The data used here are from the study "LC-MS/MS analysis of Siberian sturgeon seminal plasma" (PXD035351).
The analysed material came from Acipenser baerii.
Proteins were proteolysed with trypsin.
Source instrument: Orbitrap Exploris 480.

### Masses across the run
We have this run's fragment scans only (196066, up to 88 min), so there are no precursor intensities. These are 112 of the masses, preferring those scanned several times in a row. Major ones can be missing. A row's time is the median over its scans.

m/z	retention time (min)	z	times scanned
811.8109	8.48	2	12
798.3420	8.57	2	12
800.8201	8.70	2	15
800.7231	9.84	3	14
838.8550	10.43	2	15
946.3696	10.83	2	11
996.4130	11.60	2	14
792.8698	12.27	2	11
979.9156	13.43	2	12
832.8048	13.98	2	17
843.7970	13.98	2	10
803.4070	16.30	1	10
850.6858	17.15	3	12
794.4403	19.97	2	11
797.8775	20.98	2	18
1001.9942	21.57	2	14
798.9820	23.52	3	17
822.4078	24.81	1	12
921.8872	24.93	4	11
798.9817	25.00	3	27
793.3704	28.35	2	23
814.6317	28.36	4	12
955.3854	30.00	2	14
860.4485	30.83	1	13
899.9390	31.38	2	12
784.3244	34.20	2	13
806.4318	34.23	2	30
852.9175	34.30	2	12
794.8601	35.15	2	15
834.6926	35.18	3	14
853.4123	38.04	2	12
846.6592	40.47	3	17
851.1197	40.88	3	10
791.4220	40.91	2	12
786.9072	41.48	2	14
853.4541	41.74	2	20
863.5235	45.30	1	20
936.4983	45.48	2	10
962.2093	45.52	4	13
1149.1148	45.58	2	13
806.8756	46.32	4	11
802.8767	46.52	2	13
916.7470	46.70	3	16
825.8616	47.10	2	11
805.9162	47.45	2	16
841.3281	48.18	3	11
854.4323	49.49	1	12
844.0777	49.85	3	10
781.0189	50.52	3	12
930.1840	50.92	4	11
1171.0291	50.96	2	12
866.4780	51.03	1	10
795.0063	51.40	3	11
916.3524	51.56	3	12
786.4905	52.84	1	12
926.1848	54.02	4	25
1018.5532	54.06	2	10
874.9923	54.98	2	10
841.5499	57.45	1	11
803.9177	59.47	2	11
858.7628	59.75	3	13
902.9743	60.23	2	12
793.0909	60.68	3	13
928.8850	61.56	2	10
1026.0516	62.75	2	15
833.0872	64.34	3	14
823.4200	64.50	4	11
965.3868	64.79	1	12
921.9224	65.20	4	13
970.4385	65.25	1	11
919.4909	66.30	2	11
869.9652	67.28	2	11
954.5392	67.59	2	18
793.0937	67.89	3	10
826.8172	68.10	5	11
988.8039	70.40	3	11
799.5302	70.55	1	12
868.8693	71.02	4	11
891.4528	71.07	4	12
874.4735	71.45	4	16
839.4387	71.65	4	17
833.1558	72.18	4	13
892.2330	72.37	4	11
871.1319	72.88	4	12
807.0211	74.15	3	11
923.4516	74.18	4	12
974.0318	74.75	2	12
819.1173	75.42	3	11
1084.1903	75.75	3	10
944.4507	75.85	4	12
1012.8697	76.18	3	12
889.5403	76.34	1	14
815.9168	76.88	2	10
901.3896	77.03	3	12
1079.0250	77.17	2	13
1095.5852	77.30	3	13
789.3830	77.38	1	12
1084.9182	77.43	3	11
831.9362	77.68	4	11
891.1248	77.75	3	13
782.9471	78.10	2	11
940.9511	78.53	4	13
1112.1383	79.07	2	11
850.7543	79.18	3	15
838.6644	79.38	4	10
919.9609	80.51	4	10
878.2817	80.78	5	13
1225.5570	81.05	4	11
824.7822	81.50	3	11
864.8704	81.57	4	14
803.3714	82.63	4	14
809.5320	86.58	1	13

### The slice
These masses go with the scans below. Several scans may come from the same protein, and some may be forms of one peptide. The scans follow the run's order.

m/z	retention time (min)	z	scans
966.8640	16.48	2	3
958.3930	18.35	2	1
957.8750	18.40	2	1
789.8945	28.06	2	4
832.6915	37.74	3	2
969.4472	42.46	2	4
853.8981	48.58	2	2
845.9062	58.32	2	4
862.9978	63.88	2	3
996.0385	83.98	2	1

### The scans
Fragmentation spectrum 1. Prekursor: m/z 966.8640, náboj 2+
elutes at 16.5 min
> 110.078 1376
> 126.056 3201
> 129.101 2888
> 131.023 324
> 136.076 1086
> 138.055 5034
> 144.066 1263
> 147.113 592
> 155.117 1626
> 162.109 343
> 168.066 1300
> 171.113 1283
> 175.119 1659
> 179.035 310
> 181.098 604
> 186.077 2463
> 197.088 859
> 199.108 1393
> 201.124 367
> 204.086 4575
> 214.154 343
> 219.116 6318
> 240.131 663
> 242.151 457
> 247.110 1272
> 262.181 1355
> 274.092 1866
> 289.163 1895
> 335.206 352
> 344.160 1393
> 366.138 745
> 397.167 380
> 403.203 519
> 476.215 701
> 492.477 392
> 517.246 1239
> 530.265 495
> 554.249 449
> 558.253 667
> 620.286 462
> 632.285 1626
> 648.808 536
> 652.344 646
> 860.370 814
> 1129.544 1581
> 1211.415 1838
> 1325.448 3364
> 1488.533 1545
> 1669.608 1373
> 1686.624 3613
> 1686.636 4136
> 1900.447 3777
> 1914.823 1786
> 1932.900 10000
Labelled peaks: Y immonium (136.076) | y_1+ (175.119) | a_2+ (219.116) | b_2+ (247.110) | y_2+ (289.163) | b_3+ (344.160) | y_3+ (403.203) | int. PTYN (476.215) | y_4+ (517.246) | y_5+ (632.285) | y_7+ (860.370) | y_10+ (1211.415) | y_11+ (1325.448) | y_12+ (1488.533) | y_14-NH3+ (1669.608) | y_14+ (1686.624)
Suggested sequence: M[Oxidation]VPTYNSC[Methylthio]N[Deamidated]NNN[Deamidated]NNNR
Match probability: 70%
Other candidates: M[Oxidation]VPTYNSC[Methylthio]NNN[Deamidated]N[Deamidated]NNNR (10%); M[Oxidation]VPTYNSC[Methylthio]N[Deamidated]N[Deamidated]NNNNNR (5%); something unlisted (15%)

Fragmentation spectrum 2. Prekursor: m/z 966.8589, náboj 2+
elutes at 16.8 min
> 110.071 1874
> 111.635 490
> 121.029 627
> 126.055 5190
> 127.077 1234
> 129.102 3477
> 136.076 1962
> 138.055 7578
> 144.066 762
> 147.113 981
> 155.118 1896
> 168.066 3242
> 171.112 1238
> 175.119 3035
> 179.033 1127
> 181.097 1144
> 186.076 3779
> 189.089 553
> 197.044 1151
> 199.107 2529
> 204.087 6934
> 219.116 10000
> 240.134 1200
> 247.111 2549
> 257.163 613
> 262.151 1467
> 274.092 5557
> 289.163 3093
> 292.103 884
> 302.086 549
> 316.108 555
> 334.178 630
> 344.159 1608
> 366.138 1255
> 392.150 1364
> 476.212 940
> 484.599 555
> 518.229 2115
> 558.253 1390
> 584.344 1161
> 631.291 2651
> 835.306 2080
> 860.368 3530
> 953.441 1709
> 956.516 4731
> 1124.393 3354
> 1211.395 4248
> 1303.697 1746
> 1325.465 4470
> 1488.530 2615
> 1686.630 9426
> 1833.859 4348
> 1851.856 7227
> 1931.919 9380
Labelled peaks: Y immonium (136.076) | y_1+ (175.119) | a_2+ (219.116) | b_2+ (247.111) | y_2+ (289.163) | b_3+ (344.159) | y_5+ (631.291) | y_14-NH3++ (835.306) | y_7+ (860.368) | y_9+ (1124.393) | y_10+ (1211.395) | y_11+ (1325.465) | y_12+ (1488.530) | y_14+ (1686.630)
Suggested sequence: M[Oxidation]VPTYNSC[Methylthio]N[Deamidated]NN[Deamidated]NNNNR
Match probability: 55%
Other candidates: M[Oxidation]VPTYNSC[Methylthio]N[Deamidated]N[Deamidated]NNNNNR (15%); M[Oxidation]VPTYNSC[Methylthio]N[Deamidated]NNNNN[Deamidated]NR (15%); M[Oxidation]VPTYNSC[Methylthio]N[Deamidated]NNNN[Deamidated]NNR (10%)

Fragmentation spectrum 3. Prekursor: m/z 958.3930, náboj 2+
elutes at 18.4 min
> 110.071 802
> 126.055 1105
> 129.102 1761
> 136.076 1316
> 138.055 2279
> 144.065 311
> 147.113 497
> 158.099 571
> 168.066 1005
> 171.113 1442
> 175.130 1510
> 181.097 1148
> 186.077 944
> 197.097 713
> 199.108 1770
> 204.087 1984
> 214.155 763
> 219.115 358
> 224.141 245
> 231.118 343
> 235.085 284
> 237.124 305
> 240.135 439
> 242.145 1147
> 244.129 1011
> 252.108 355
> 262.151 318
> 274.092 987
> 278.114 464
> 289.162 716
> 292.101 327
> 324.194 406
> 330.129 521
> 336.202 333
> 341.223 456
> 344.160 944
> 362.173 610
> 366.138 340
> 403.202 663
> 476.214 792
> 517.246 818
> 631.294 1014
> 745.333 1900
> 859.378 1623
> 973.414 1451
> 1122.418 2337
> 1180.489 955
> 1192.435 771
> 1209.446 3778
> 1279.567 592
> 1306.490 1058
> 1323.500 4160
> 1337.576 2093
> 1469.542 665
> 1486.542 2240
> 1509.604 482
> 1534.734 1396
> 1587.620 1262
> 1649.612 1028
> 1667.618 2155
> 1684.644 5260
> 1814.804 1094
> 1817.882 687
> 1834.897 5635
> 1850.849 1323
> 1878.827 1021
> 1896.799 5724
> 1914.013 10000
Labelled peaks: Y immonium (136.076) | b_2+ (231.118) | y_2+ (289.162) | int. PTY-H2O (344.160) | int. PTY (362.173) | y_3+ (403.202) | int. PTYN (476.214) | y_4+ (517.246) | y_5+ (631.294) | y_6+ (745.333) | y_7+ (859.378) | y_8+ (973.414) | y_9+ (1122.418) | y_10-NH3+ (1192.435) | y_10+ (1209.446) | y_11-NH3+ (1306.490) | y_11+ (1323.500) | y_12-NH3+ (1469.542) | y_12+ (1486.542) | y_13+ (1587.620) | y_14-NH3+ (1667.618) | y_14+ (1684.644)
Suggested sequence: MVPTYNSC[Methylthio]NNNNNNNR picked at isotope +1
Match probability: 99%
Other candidates: none found

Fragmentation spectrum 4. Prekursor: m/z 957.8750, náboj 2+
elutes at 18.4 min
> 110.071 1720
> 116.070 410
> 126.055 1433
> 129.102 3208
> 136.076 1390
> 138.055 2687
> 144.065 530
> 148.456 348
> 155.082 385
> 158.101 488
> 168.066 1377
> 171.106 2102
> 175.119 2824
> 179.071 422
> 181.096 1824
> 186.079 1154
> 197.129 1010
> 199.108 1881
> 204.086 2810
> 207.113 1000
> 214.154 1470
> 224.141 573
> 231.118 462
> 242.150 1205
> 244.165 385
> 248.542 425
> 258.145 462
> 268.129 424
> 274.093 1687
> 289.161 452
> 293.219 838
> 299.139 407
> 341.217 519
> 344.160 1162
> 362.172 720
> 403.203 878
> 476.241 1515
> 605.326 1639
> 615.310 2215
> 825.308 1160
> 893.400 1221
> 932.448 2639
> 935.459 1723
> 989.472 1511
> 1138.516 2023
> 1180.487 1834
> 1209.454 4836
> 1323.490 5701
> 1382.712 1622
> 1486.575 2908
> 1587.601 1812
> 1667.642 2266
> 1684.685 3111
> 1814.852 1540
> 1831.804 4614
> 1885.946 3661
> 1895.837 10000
Labelled peaks: Y immonium (136.076) | y_1+ (175.119) | b_2+ (231.118) | y_2+ (289.161) | int. PTY-H2O (344.160) | int. PTY (362.172) | y_3+ (403.203) | y_10+ (1209.454) | y_11+ (1323.490) | y_12+ (1486.575) | y_13+ (1587.601) | y_14-NH3+ (1667.642) | y_14+ (1684.685)
Suggested sequence: MVPTYNSC[Methylthio]NNNNNNNR
Match probability: 90%
Other candidates: none found

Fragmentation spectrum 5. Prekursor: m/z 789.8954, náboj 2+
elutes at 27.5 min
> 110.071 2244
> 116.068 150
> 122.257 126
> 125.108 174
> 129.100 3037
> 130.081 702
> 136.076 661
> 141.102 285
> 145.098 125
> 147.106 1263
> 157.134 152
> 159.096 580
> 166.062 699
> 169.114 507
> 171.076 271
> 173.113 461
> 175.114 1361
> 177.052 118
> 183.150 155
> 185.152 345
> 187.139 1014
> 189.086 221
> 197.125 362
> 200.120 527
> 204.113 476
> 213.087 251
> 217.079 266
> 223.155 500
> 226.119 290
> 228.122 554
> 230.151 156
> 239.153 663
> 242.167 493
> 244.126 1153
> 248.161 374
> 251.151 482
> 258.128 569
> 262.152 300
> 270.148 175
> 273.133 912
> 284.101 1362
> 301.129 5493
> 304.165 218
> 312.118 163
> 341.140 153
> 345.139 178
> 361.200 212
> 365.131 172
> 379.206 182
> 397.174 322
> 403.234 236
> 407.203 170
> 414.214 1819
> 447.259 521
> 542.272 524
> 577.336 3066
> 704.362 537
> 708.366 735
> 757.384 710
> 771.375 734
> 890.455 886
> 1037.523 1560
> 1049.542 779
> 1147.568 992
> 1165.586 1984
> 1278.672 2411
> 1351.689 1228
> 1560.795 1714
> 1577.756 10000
Labelled peaks: H immonium (110.071) | Y immonium (136.076) | y_2-H2O+ (230.151) | y_2+ (248.161) | a_2+ (273.133) | b_2+ (301.129) | int. HIQ (379.206) | b_3+ (414.214) | y_4+ (447.259) | b_4+ (542.272) | y_6+ (704.362) | y_12++ (708.366) | y_8+ (890.455) | y_9+ (1037.523) | y_10-H2O+ (1147.568) | y_10+ (1165.586) | y_11+ (1278.672)
Suggested sequence: YHIQFSVQEQATK
Match probability: 99%
Other candidates: none found

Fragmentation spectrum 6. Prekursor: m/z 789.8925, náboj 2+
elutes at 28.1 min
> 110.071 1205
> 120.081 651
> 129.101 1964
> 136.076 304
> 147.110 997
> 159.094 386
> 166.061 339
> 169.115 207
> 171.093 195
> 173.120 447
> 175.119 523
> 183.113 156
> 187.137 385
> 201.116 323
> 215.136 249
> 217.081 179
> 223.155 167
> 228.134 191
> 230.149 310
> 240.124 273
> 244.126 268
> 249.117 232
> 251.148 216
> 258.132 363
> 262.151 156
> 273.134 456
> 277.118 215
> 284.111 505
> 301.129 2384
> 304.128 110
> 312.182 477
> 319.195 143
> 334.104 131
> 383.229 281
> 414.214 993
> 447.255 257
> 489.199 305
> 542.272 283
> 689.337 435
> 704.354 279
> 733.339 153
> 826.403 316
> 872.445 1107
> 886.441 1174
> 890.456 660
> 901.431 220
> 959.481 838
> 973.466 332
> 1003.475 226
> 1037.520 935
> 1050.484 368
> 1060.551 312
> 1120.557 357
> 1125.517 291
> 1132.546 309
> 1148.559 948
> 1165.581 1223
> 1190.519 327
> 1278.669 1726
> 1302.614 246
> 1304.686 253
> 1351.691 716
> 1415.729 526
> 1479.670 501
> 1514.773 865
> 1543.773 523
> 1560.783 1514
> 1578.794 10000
The same precursor as scan 5. Shared peaks include that scan's b_3+, b_4+, y_4+, y_6+, y_8+, y_9+, y_10+ and y_11+.
Labelled peaks: H immonium (110.071) | F immonium (120.081) | y_1-H2O+ (129.101) | Y immonium (136.076) | y_1+ (147.110) | y_2-H2O+ (230.149) | a_2+ (273.134) | b_2+ (301.129) | y_3+ (319.195) | b_3+ (414.214) | y_4+ (447.255) | b_4+ (542.272) | b_5+ (689.337) | y_6+ (704.354) | y_8-H2O+ (872.445) | y_8+ (890.456) | y_9+ (1037.520) | b_9+ (1132.546) | y_10-NH3+ (1148.559) | y_10+ (1165.581) | y_11+ (1278.669) | y_12+ (1415.729) | p+ (1578.794)
Suggested sequence: YHIQFSVQEQATK
Match probability: 90%
Other candidates: none found

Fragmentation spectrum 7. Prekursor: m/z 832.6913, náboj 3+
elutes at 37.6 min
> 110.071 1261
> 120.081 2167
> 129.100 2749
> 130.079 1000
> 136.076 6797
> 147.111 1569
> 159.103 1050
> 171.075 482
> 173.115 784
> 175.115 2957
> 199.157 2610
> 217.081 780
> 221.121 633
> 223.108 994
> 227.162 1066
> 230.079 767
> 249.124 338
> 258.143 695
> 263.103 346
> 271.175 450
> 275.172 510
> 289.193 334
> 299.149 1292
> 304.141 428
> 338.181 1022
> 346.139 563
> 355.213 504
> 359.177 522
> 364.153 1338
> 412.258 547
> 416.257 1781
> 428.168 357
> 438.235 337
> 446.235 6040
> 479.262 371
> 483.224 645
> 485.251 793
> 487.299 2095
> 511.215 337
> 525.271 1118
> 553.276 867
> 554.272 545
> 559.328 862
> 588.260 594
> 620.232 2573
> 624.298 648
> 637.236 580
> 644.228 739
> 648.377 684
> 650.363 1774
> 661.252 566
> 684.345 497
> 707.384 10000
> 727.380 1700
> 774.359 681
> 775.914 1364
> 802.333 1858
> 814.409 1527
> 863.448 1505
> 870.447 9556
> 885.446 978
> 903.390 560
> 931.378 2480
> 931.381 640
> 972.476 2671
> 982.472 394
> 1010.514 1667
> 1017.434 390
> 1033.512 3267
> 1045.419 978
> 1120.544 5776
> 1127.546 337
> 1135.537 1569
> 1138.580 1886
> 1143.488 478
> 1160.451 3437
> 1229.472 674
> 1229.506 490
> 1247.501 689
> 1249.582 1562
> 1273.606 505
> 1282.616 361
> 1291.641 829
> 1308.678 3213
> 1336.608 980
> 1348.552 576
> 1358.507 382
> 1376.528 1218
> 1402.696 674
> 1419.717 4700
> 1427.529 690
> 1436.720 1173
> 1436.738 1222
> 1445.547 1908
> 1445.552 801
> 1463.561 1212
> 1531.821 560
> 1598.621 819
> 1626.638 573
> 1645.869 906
Labelled peaks: y_6+ (774.359) | y_8+ (1033.512) | y_9+ (1120.544) | b_9+ (1160.451) | b_10-H2O+ (1229.472) | y_10+ (1249.582) | y_11+ (1336.608) | b_11-H2O+ (1358.507) | b_11+ (1376.528) | b_12-H2O+ (1445.547) | b_12+ (1463.561)
Suggested sequence: [Gln->pyro-Glu]-QM[Oxidation]EQSWENQSESKMQLDENR
Match probability: 85%
Other candidates: something unlisted (15%)

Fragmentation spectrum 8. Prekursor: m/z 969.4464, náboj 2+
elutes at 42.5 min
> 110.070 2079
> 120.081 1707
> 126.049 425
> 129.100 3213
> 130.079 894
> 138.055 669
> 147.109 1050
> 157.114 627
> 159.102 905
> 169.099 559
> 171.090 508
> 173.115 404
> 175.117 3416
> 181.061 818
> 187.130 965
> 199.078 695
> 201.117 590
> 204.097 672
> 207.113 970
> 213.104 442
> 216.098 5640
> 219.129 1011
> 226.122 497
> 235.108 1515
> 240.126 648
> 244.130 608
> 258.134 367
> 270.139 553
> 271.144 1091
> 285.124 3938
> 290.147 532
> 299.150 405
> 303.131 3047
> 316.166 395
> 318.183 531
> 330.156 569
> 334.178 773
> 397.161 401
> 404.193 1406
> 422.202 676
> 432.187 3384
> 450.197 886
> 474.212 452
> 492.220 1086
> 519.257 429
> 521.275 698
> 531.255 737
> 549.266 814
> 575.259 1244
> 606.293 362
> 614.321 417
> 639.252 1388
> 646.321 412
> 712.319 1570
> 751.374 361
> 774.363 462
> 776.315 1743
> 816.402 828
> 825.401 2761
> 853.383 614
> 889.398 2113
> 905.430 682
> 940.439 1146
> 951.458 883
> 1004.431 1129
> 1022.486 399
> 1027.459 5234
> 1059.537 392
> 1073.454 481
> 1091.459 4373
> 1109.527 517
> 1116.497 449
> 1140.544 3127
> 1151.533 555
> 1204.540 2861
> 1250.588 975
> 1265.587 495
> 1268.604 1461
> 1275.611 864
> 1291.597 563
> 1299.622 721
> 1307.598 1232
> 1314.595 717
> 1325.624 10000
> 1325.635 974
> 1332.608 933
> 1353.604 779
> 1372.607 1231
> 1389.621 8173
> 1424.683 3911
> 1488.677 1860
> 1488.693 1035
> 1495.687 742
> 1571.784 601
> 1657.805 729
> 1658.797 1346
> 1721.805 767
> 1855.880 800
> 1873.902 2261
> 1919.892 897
Labelled peaks: H immonium (110.070) | F immonium (120.081) | y_1+ (175.117) | int. SF-CO (207.113) | b_2+ (216.098) | int. SF (235.108) | y_2+ (290.147) | b_3+ (303.131) | int. SFV-H2O (316.166) | int. SFV (334.178) | a_4+ (422.202) | b_4-H2O+ (432.187) | b_4+ (450.197) | y_3-H2O+ (474.212) | y_3+ (492.220) | a_5+ (521.275) | b_5-H2O+ (531.255) | b_5+ (549.266) | y_4-CH4SO+ (575.259) | b_6+ (606.293) | y_4+ (639.252) | y_5-CH4SO+ (712.319) | y_5+ (776.315) | y_6-CH4SO+ (825.401) | y_14-NH3++ (853.383) | y_6+ (889.398) | y_7+ (1004.431) | y_8-CH4SO+ (1027.459) | y_8-H2O+ (1073.454) | y_8+ (1091.459) | y_9-CH4SO+ (1140.544) | y_9+ (1204.540) | y_10-CH4SO+ (1268.604) | b_12+ (1299.622) | y_10-H2O+ (1314.595) | y_11-CH4SO+ (1325.624) | y_10+ (1332.608) | y_11-NH3+ (1372.607) | y_11+ (1389.621) | y_12-CH4SO+ (1424.683) | y_12+ (1488.693) | y_14-CH4SO+ (1658.797)
Suggested sequence: SQSFVGQISDLHM[Oxidation]W[Oxidation]DR
Match probability: 90%
Other candidates: none found

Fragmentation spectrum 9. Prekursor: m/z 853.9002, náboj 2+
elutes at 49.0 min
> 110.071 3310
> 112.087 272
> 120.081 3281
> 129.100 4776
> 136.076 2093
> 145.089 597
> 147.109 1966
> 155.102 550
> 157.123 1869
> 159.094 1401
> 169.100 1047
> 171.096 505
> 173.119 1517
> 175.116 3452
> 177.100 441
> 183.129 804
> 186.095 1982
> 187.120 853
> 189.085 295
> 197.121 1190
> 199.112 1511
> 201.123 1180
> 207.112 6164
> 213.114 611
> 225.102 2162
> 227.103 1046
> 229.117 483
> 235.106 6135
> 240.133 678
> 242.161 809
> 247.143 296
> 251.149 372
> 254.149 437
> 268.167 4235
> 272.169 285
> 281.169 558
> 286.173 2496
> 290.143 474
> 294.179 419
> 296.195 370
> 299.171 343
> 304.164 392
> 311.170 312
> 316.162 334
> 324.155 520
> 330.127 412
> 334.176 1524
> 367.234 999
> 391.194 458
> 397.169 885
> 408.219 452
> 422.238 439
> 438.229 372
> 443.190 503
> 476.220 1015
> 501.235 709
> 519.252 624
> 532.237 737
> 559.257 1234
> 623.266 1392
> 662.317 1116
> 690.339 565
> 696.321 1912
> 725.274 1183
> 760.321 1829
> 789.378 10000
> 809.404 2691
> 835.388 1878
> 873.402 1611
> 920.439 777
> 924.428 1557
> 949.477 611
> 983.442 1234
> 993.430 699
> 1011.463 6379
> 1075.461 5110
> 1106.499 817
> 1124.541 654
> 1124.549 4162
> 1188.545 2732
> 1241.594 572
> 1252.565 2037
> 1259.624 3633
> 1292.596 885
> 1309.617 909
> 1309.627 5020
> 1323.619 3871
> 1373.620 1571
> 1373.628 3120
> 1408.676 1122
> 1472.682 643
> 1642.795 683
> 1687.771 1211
Labelled peaks: H immonium (110.071) | R-NH3 immonium (112.087) | F immonium (120.081) | W immonium (159.094) | y_1+ (175.116) | a_2+ (207.112) | b_2+ (235.106) | y_2+ (290.143) | int. GQI (299.171) | int. FVG (304.164) | b_3-H2O+ (316.162) | b_3+ (334.176) | b_4+ (391.194) | y_3+ (476.220) | b_5+ (519.252) | y_4-CH4SO+ (559.257) | y_4+ (623.266) | y_5-CH4SO+ (696.321) | y_5+ (760.321) | y_6-CH4SO+ (809.404) | y_6+ (873.402) | y_7-CH4SO+ (924.428) | y_8-CH4SO+ (1011.463) | y_8+ (1075.461) | y_9-CH4SO+ (1124.541) | y_9+ (1188.545) | y_11-CH4SO+ (1309.627) | y_11+ (1373.628) | y_12+ (1472.682)
Suggested sequence: SFVGQISDLHM[Oxidation]WDR
Match probability: 98%
Other candidates: none found

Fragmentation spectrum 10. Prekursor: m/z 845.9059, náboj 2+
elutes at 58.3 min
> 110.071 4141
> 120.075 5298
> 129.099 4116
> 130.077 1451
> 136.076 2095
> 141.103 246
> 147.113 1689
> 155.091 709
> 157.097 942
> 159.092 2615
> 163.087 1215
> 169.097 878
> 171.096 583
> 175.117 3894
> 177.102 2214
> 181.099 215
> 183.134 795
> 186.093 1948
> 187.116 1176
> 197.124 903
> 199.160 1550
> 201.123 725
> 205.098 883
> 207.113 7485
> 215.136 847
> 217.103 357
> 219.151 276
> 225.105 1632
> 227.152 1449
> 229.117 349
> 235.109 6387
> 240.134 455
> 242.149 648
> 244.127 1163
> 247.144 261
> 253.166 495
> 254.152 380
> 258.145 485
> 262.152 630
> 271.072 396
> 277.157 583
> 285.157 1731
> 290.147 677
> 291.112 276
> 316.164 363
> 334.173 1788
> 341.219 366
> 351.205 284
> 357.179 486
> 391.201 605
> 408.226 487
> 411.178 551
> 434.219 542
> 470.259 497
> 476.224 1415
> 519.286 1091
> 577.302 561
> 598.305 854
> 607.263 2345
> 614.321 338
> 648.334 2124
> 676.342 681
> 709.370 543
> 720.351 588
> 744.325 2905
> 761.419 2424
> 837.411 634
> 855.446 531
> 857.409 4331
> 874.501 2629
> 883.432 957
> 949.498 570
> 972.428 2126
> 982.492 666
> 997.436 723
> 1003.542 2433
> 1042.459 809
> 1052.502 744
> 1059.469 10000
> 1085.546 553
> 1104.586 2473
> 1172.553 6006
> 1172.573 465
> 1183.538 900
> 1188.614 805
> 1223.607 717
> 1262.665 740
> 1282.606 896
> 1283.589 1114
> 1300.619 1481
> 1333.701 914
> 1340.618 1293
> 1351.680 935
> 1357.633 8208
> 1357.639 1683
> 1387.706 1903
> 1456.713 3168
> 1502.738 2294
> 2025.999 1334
Relative to scan 9, the neutral mass is about 15.99 Da lighter. The peaks in common include scan 9's b_2+, b_3+, b_4+, y_1+, y_2+ and y_3+. Shifted by that mass: that scan's y_4+ to 607.263, y_5+ to 744.325, y_6+ to 857.409, y_8+ to 1059.469, y_9+ to 1172.553.
Labelled peaks: H immonium (110.071) | int. VG (157.097) | W immonium (159.092) | y_1+ (175.117) | int. IS (201.123) | a_2+ (207.113) | int. FV-CO (219.151) | int. DL (229.117) | b_2+ (235.109) | int. QI (242.149) | int. FV (247.144) | int. VGQ (285.157) | y_2+ (290.147) | b_3-H2O+ (316.164) | b_3+ (334.173) | b_4+ (391.201) | y_3+ (476.224) | y_4+ (607.263) | b_6-H2O+ (614.321) | y_12-NH3++ (720.351) | y_5+ (744.325) | y_6+ (857.409) | y_7+ (972.428) | y_8-NH3+ (1042.459) | y_8+ (1059.469) | y_9+ (1172.553) | y_10-H2O+ (1282.606) | y_10-NH3+ (1283.589) | y_10+ (1300.619) | y_11-NH3+ (1340.618) | y_11+ (1357.633) | y_12+ (1456.713)
Suggested sequence: SFVGQISDLHMWDR
Match probability: 99%
Other candidates: none found

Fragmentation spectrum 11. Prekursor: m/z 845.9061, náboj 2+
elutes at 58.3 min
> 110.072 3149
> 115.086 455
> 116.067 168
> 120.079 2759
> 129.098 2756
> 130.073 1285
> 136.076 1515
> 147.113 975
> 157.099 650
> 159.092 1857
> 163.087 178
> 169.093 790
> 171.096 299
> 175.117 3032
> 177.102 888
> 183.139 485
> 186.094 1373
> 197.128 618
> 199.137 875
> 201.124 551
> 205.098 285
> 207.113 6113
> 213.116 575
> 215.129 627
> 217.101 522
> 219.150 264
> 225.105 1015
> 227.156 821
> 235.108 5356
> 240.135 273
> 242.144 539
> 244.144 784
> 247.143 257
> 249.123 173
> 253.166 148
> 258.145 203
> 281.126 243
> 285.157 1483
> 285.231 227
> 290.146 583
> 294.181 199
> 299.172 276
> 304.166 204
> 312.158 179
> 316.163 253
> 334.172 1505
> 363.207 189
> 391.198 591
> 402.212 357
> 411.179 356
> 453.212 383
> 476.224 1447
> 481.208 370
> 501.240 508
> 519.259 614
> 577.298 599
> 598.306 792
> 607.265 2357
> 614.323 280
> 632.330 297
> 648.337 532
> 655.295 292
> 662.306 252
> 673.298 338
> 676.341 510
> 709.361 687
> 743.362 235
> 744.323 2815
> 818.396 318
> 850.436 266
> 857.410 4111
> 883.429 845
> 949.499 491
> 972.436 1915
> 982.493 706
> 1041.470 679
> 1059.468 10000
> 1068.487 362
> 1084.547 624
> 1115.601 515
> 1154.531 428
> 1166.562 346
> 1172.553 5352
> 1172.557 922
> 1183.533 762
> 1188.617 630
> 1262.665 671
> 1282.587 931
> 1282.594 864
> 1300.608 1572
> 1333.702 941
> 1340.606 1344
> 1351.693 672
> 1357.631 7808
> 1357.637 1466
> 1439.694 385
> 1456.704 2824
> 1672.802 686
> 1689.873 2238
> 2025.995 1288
Same precursor as scan 10 and at about the same time. Recurring here: that scan's y_5+, y_6+, y_7+, y_8+, y_9+, y_10+, y_11+ and y_12+.
Labelled peaks: H immonium (110.072) | F immonium (120.079) | W immonium (159.092) | y_1+ (175.117) | int. IS (201.124) | a_2+ (207.113) | b_2-H2O+ (217.101) | int. FV-CO (219.150) | b_2+ (235.108) | int. FV (247.143) | int. VGQ (285.157) | y_2+ (290.146) | int. GQI (299.172) | int. FVG (304.166) | b_3-H2O+ (316.163) | b_3+ (334.172) | b_4+ (391.198) | int. SDLH (453.212) | y_3+ (476.224) | b_5-H2O+ (501.240) | b_5+ (519.259) | y_4+ (607.265) | b_6-H2O+ (614.323) | y_5+ (744.323) | y_6+ (857.410) | y_7+ (972.436) | y_8-H2O+ (1041.470) | y_8+ (1059.468) | b_10+ (1084.547) | y_9-H2O+ (1154.531) | y_9+ (1172.553) | y_10-H2O+ (1282.594) | y_10+ (1300.608) | y_11-NH3+ (1340.606) | y_11+ (1357.631) | y_12+ (1456.704)
Suggested sequence: SFVGQISDLHMWDR
Match probability: 99%
Other candidates: none found

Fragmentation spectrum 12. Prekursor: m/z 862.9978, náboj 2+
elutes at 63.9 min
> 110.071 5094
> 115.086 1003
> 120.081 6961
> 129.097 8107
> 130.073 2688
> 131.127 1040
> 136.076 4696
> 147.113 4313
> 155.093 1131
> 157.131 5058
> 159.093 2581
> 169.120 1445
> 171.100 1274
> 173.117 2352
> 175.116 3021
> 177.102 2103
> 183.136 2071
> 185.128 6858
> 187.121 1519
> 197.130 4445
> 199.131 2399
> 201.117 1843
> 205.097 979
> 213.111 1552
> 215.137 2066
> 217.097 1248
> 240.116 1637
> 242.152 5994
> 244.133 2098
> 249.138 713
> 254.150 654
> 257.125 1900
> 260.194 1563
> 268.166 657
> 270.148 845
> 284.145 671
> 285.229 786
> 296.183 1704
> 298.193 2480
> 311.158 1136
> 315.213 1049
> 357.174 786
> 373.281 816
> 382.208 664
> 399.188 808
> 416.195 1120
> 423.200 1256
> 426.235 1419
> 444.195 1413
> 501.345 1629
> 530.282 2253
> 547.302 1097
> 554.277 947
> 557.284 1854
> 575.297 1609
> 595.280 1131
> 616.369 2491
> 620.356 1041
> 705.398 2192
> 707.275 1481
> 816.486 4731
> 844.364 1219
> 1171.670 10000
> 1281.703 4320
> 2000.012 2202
Labelled peaks: y_1+ (147.113) | a_2+ (157.131) | b_2+ (185.128) | y_2+ (260.194) | y_3+ (373.281) | y_4+ (501.345) | y_5+ (616.369) | y_13-H2O++ (705.398) | y_7+ (816.486) | y_11+ (1171.670) | y_12-H2O+ (1281.703)
Suggested sequence: AIIQQGGLQSIDQLIK
Match probability: 99%
Other candidates: none found

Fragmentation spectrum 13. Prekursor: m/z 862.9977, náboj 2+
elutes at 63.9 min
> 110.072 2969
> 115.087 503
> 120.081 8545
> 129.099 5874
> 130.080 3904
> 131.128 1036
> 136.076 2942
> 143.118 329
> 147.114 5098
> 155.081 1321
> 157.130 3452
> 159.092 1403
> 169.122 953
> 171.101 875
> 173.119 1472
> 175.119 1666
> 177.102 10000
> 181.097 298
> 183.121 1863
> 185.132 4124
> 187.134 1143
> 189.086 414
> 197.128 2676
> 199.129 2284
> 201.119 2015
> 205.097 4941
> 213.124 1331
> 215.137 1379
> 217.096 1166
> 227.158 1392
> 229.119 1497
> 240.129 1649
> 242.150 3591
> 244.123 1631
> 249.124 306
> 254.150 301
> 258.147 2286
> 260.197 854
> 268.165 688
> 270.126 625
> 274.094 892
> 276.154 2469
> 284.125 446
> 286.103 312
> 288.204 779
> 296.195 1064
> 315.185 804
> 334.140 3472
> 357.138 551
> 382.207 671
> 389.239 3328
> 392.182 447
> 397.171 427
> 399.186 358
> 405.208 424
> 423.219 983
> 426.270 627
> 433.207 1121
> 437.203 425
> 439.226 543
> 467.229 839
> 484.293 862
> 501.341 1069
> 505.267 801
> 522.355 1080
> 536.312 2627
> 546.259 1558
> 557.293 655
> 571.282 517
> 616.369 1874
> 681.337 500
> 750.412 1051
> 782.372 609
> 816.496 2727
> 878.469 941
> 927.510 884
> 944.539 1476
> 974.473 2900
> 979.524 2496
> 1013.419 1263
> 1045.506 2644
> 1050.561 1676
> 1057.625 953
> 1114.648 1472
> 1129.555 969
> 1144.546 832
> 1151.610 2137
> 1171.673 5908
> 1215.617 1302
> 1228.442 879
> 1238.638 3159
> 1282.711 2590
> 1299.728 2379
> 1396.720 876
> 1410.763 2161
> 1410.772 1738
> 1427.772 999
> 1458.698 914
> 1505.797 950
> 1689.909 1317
The same precursor as scan 12 and at about the same time. Shared peaks include scan 12's b_2+, y_1+, y_2+, y_4+, y_5+, y_7+ and y_11+.
Labelled peaks: y_1+ (147.114) | b_2+ (185.132) | y_2+ (260.197) | b_4+ (426.270) | y_4+ (501.341) | b_5-H2O+ (536.312) | y_5+ (616.369) | y_7+ (816.496) | y_8-NH3+ (927.510) | y_8+ (944.539) | b_10-NH3+ (979.524) | y_9+ (1057.625) | y_10+ (1114.648) | y_11+ (1171.673) | y_12-NH3+ (1282.711) | y_12+ (1299.728) | y_13-NH3+ (1410.763) | y_13+ (1427.772)
Suggested sequence: AIIQQGGLQSIDQLIK
Match probability: 99%
Other candidates: none found

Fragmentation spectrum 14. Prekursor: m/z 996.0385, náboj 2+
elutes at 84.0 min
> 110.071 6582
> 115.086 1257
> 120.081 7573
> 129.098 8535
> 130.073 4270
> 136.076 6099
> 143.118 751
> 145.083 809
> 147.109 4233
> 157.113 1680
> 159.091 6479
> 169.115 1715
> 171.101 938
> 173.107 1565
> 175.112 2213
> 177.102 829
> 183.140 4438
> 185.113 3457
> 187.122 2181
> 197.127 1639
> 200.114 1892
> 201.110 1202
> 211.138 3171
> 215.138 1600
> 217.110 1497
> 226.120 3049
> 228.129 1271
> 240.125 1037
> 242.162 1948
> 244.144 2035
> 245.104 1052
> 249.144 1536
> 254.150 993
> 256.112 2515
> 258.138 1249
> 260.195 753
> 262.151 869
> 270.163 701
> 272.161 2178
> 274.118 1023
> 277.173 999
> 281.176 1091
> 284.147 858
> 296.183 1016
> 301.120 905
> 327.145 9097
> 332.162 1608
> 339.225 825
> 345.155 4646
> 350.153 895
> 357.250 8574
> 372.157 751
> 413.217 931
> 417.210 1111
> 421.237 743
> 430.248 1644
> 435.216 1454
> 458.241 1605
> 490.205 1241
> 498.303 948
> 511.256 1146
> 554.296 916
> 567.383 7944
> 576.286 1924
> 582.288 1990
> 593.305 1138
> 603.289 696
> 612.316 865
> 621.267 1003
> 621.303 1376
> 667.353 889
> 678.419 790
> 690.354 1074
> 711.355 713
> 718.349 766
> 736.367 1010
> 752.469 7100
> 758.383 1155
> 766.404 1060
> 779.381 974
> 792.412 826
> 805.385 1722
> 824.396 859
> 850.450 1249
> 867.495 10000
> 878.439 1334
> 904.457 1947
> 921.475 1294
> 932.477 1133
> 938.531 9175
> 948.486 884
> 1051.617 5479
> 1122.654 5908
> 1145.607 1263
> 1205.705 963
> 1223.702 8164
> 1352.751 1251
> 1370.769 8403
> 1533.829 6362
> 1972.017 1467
Labelled peaks: F immonium (120.081) | Y immonium (136.076) | W immonium (159.091) | int. QP (226.120) | int. SAL-H2O (254.150) | b_2-H2O+ (256.112) | y_2+ (260.195) | int. SAL (272.161) | b_2+ (274.118) | b_3-H2O+ (327.145) | b_3+ (345.155) | y_3+ (357.250) | a_4+ (430.248) | b_4+ (458.241) | y_5+ (567.383) | a_5+ (593.305) | b_5-H2O+ (603.289) | b_5+ (621.303) | y_6-NH3+ (678.419) | y_7+ (752.469) | y_8+ (867.495) | y_9+ (938.531) | y_10+ (1051.617) | y_11+ (1122.654) | y_12+ (1223.702) | y_13-H2O+ (1352.751) | y_13+ (1370.769) | y_14+ (1533.829)
Suggested sequence: WSALYFTALAN[Deamidated]GQPLPIK
Match probability: 99%
Other candidates: none found

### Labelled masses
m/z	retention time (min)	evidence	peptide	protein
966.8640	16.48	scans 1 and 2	M[Oxidation]VPTYNSC[Methylthio]N[Deamidated]NNN[Deamidated]NNNR (site uncertain)	Pentraxin family member (A0A662YMV0)
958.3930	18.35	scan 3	MVPTYNSC[Methylthio]NNNNNNNR picked at isotope +1	Pentraxin family member (A0A662YMV0)
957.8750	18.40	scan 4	MVPTYNSC[Methylthio]NNNNNNNR	Pentraxin family member (A0A662YMV0)
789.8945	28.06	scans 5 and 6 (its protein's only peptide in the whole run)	YHIQFSVQEQATK	Lxn (rests on one peptide)
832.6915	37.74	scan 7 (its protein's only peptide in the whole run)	[Gln->pyro-Glu]-QM[Oxidation]EQSWENQSESKMQLDENR	Dystonin (A0A662YMN3) (rests on one peptide)
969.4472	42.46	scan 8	SQSFVGQISDLHM[Oxidation]W[Oxidation]DR	Pentraxin family member (A0A662YMV0)
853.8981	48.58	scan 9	SFVGQISDLHM[Oxidation]WDR	Pentraxin family member (A0A662YMV0)
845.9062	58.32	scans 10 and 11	SFVGQISDLHMWDR	Pentraxin family member (A0A662YMV0)
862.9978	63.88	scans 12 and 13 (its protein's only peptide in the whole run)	AIIQQGGLQSIDQLIK	Programmed cell death 6-interacting protein (A0A662YXY6) (rests on one peptide)
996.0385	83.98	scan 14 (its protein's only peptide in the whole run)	WSALYFTALAN[Deamidated]GQPLPIK	Myosin light chain kinase, smooth muscle (A0A662YXF4) (rests on one peptide)

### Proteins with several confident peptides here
- Scans 1, 2, 3, 4, 8, 9, 10 and 11: 3 peptides of Pentraxin family member (EOD39_13705, A0A662YMV0, Acipenser ruthenus). These scans cover residues 167-182 and 222-237 of its 241 residues.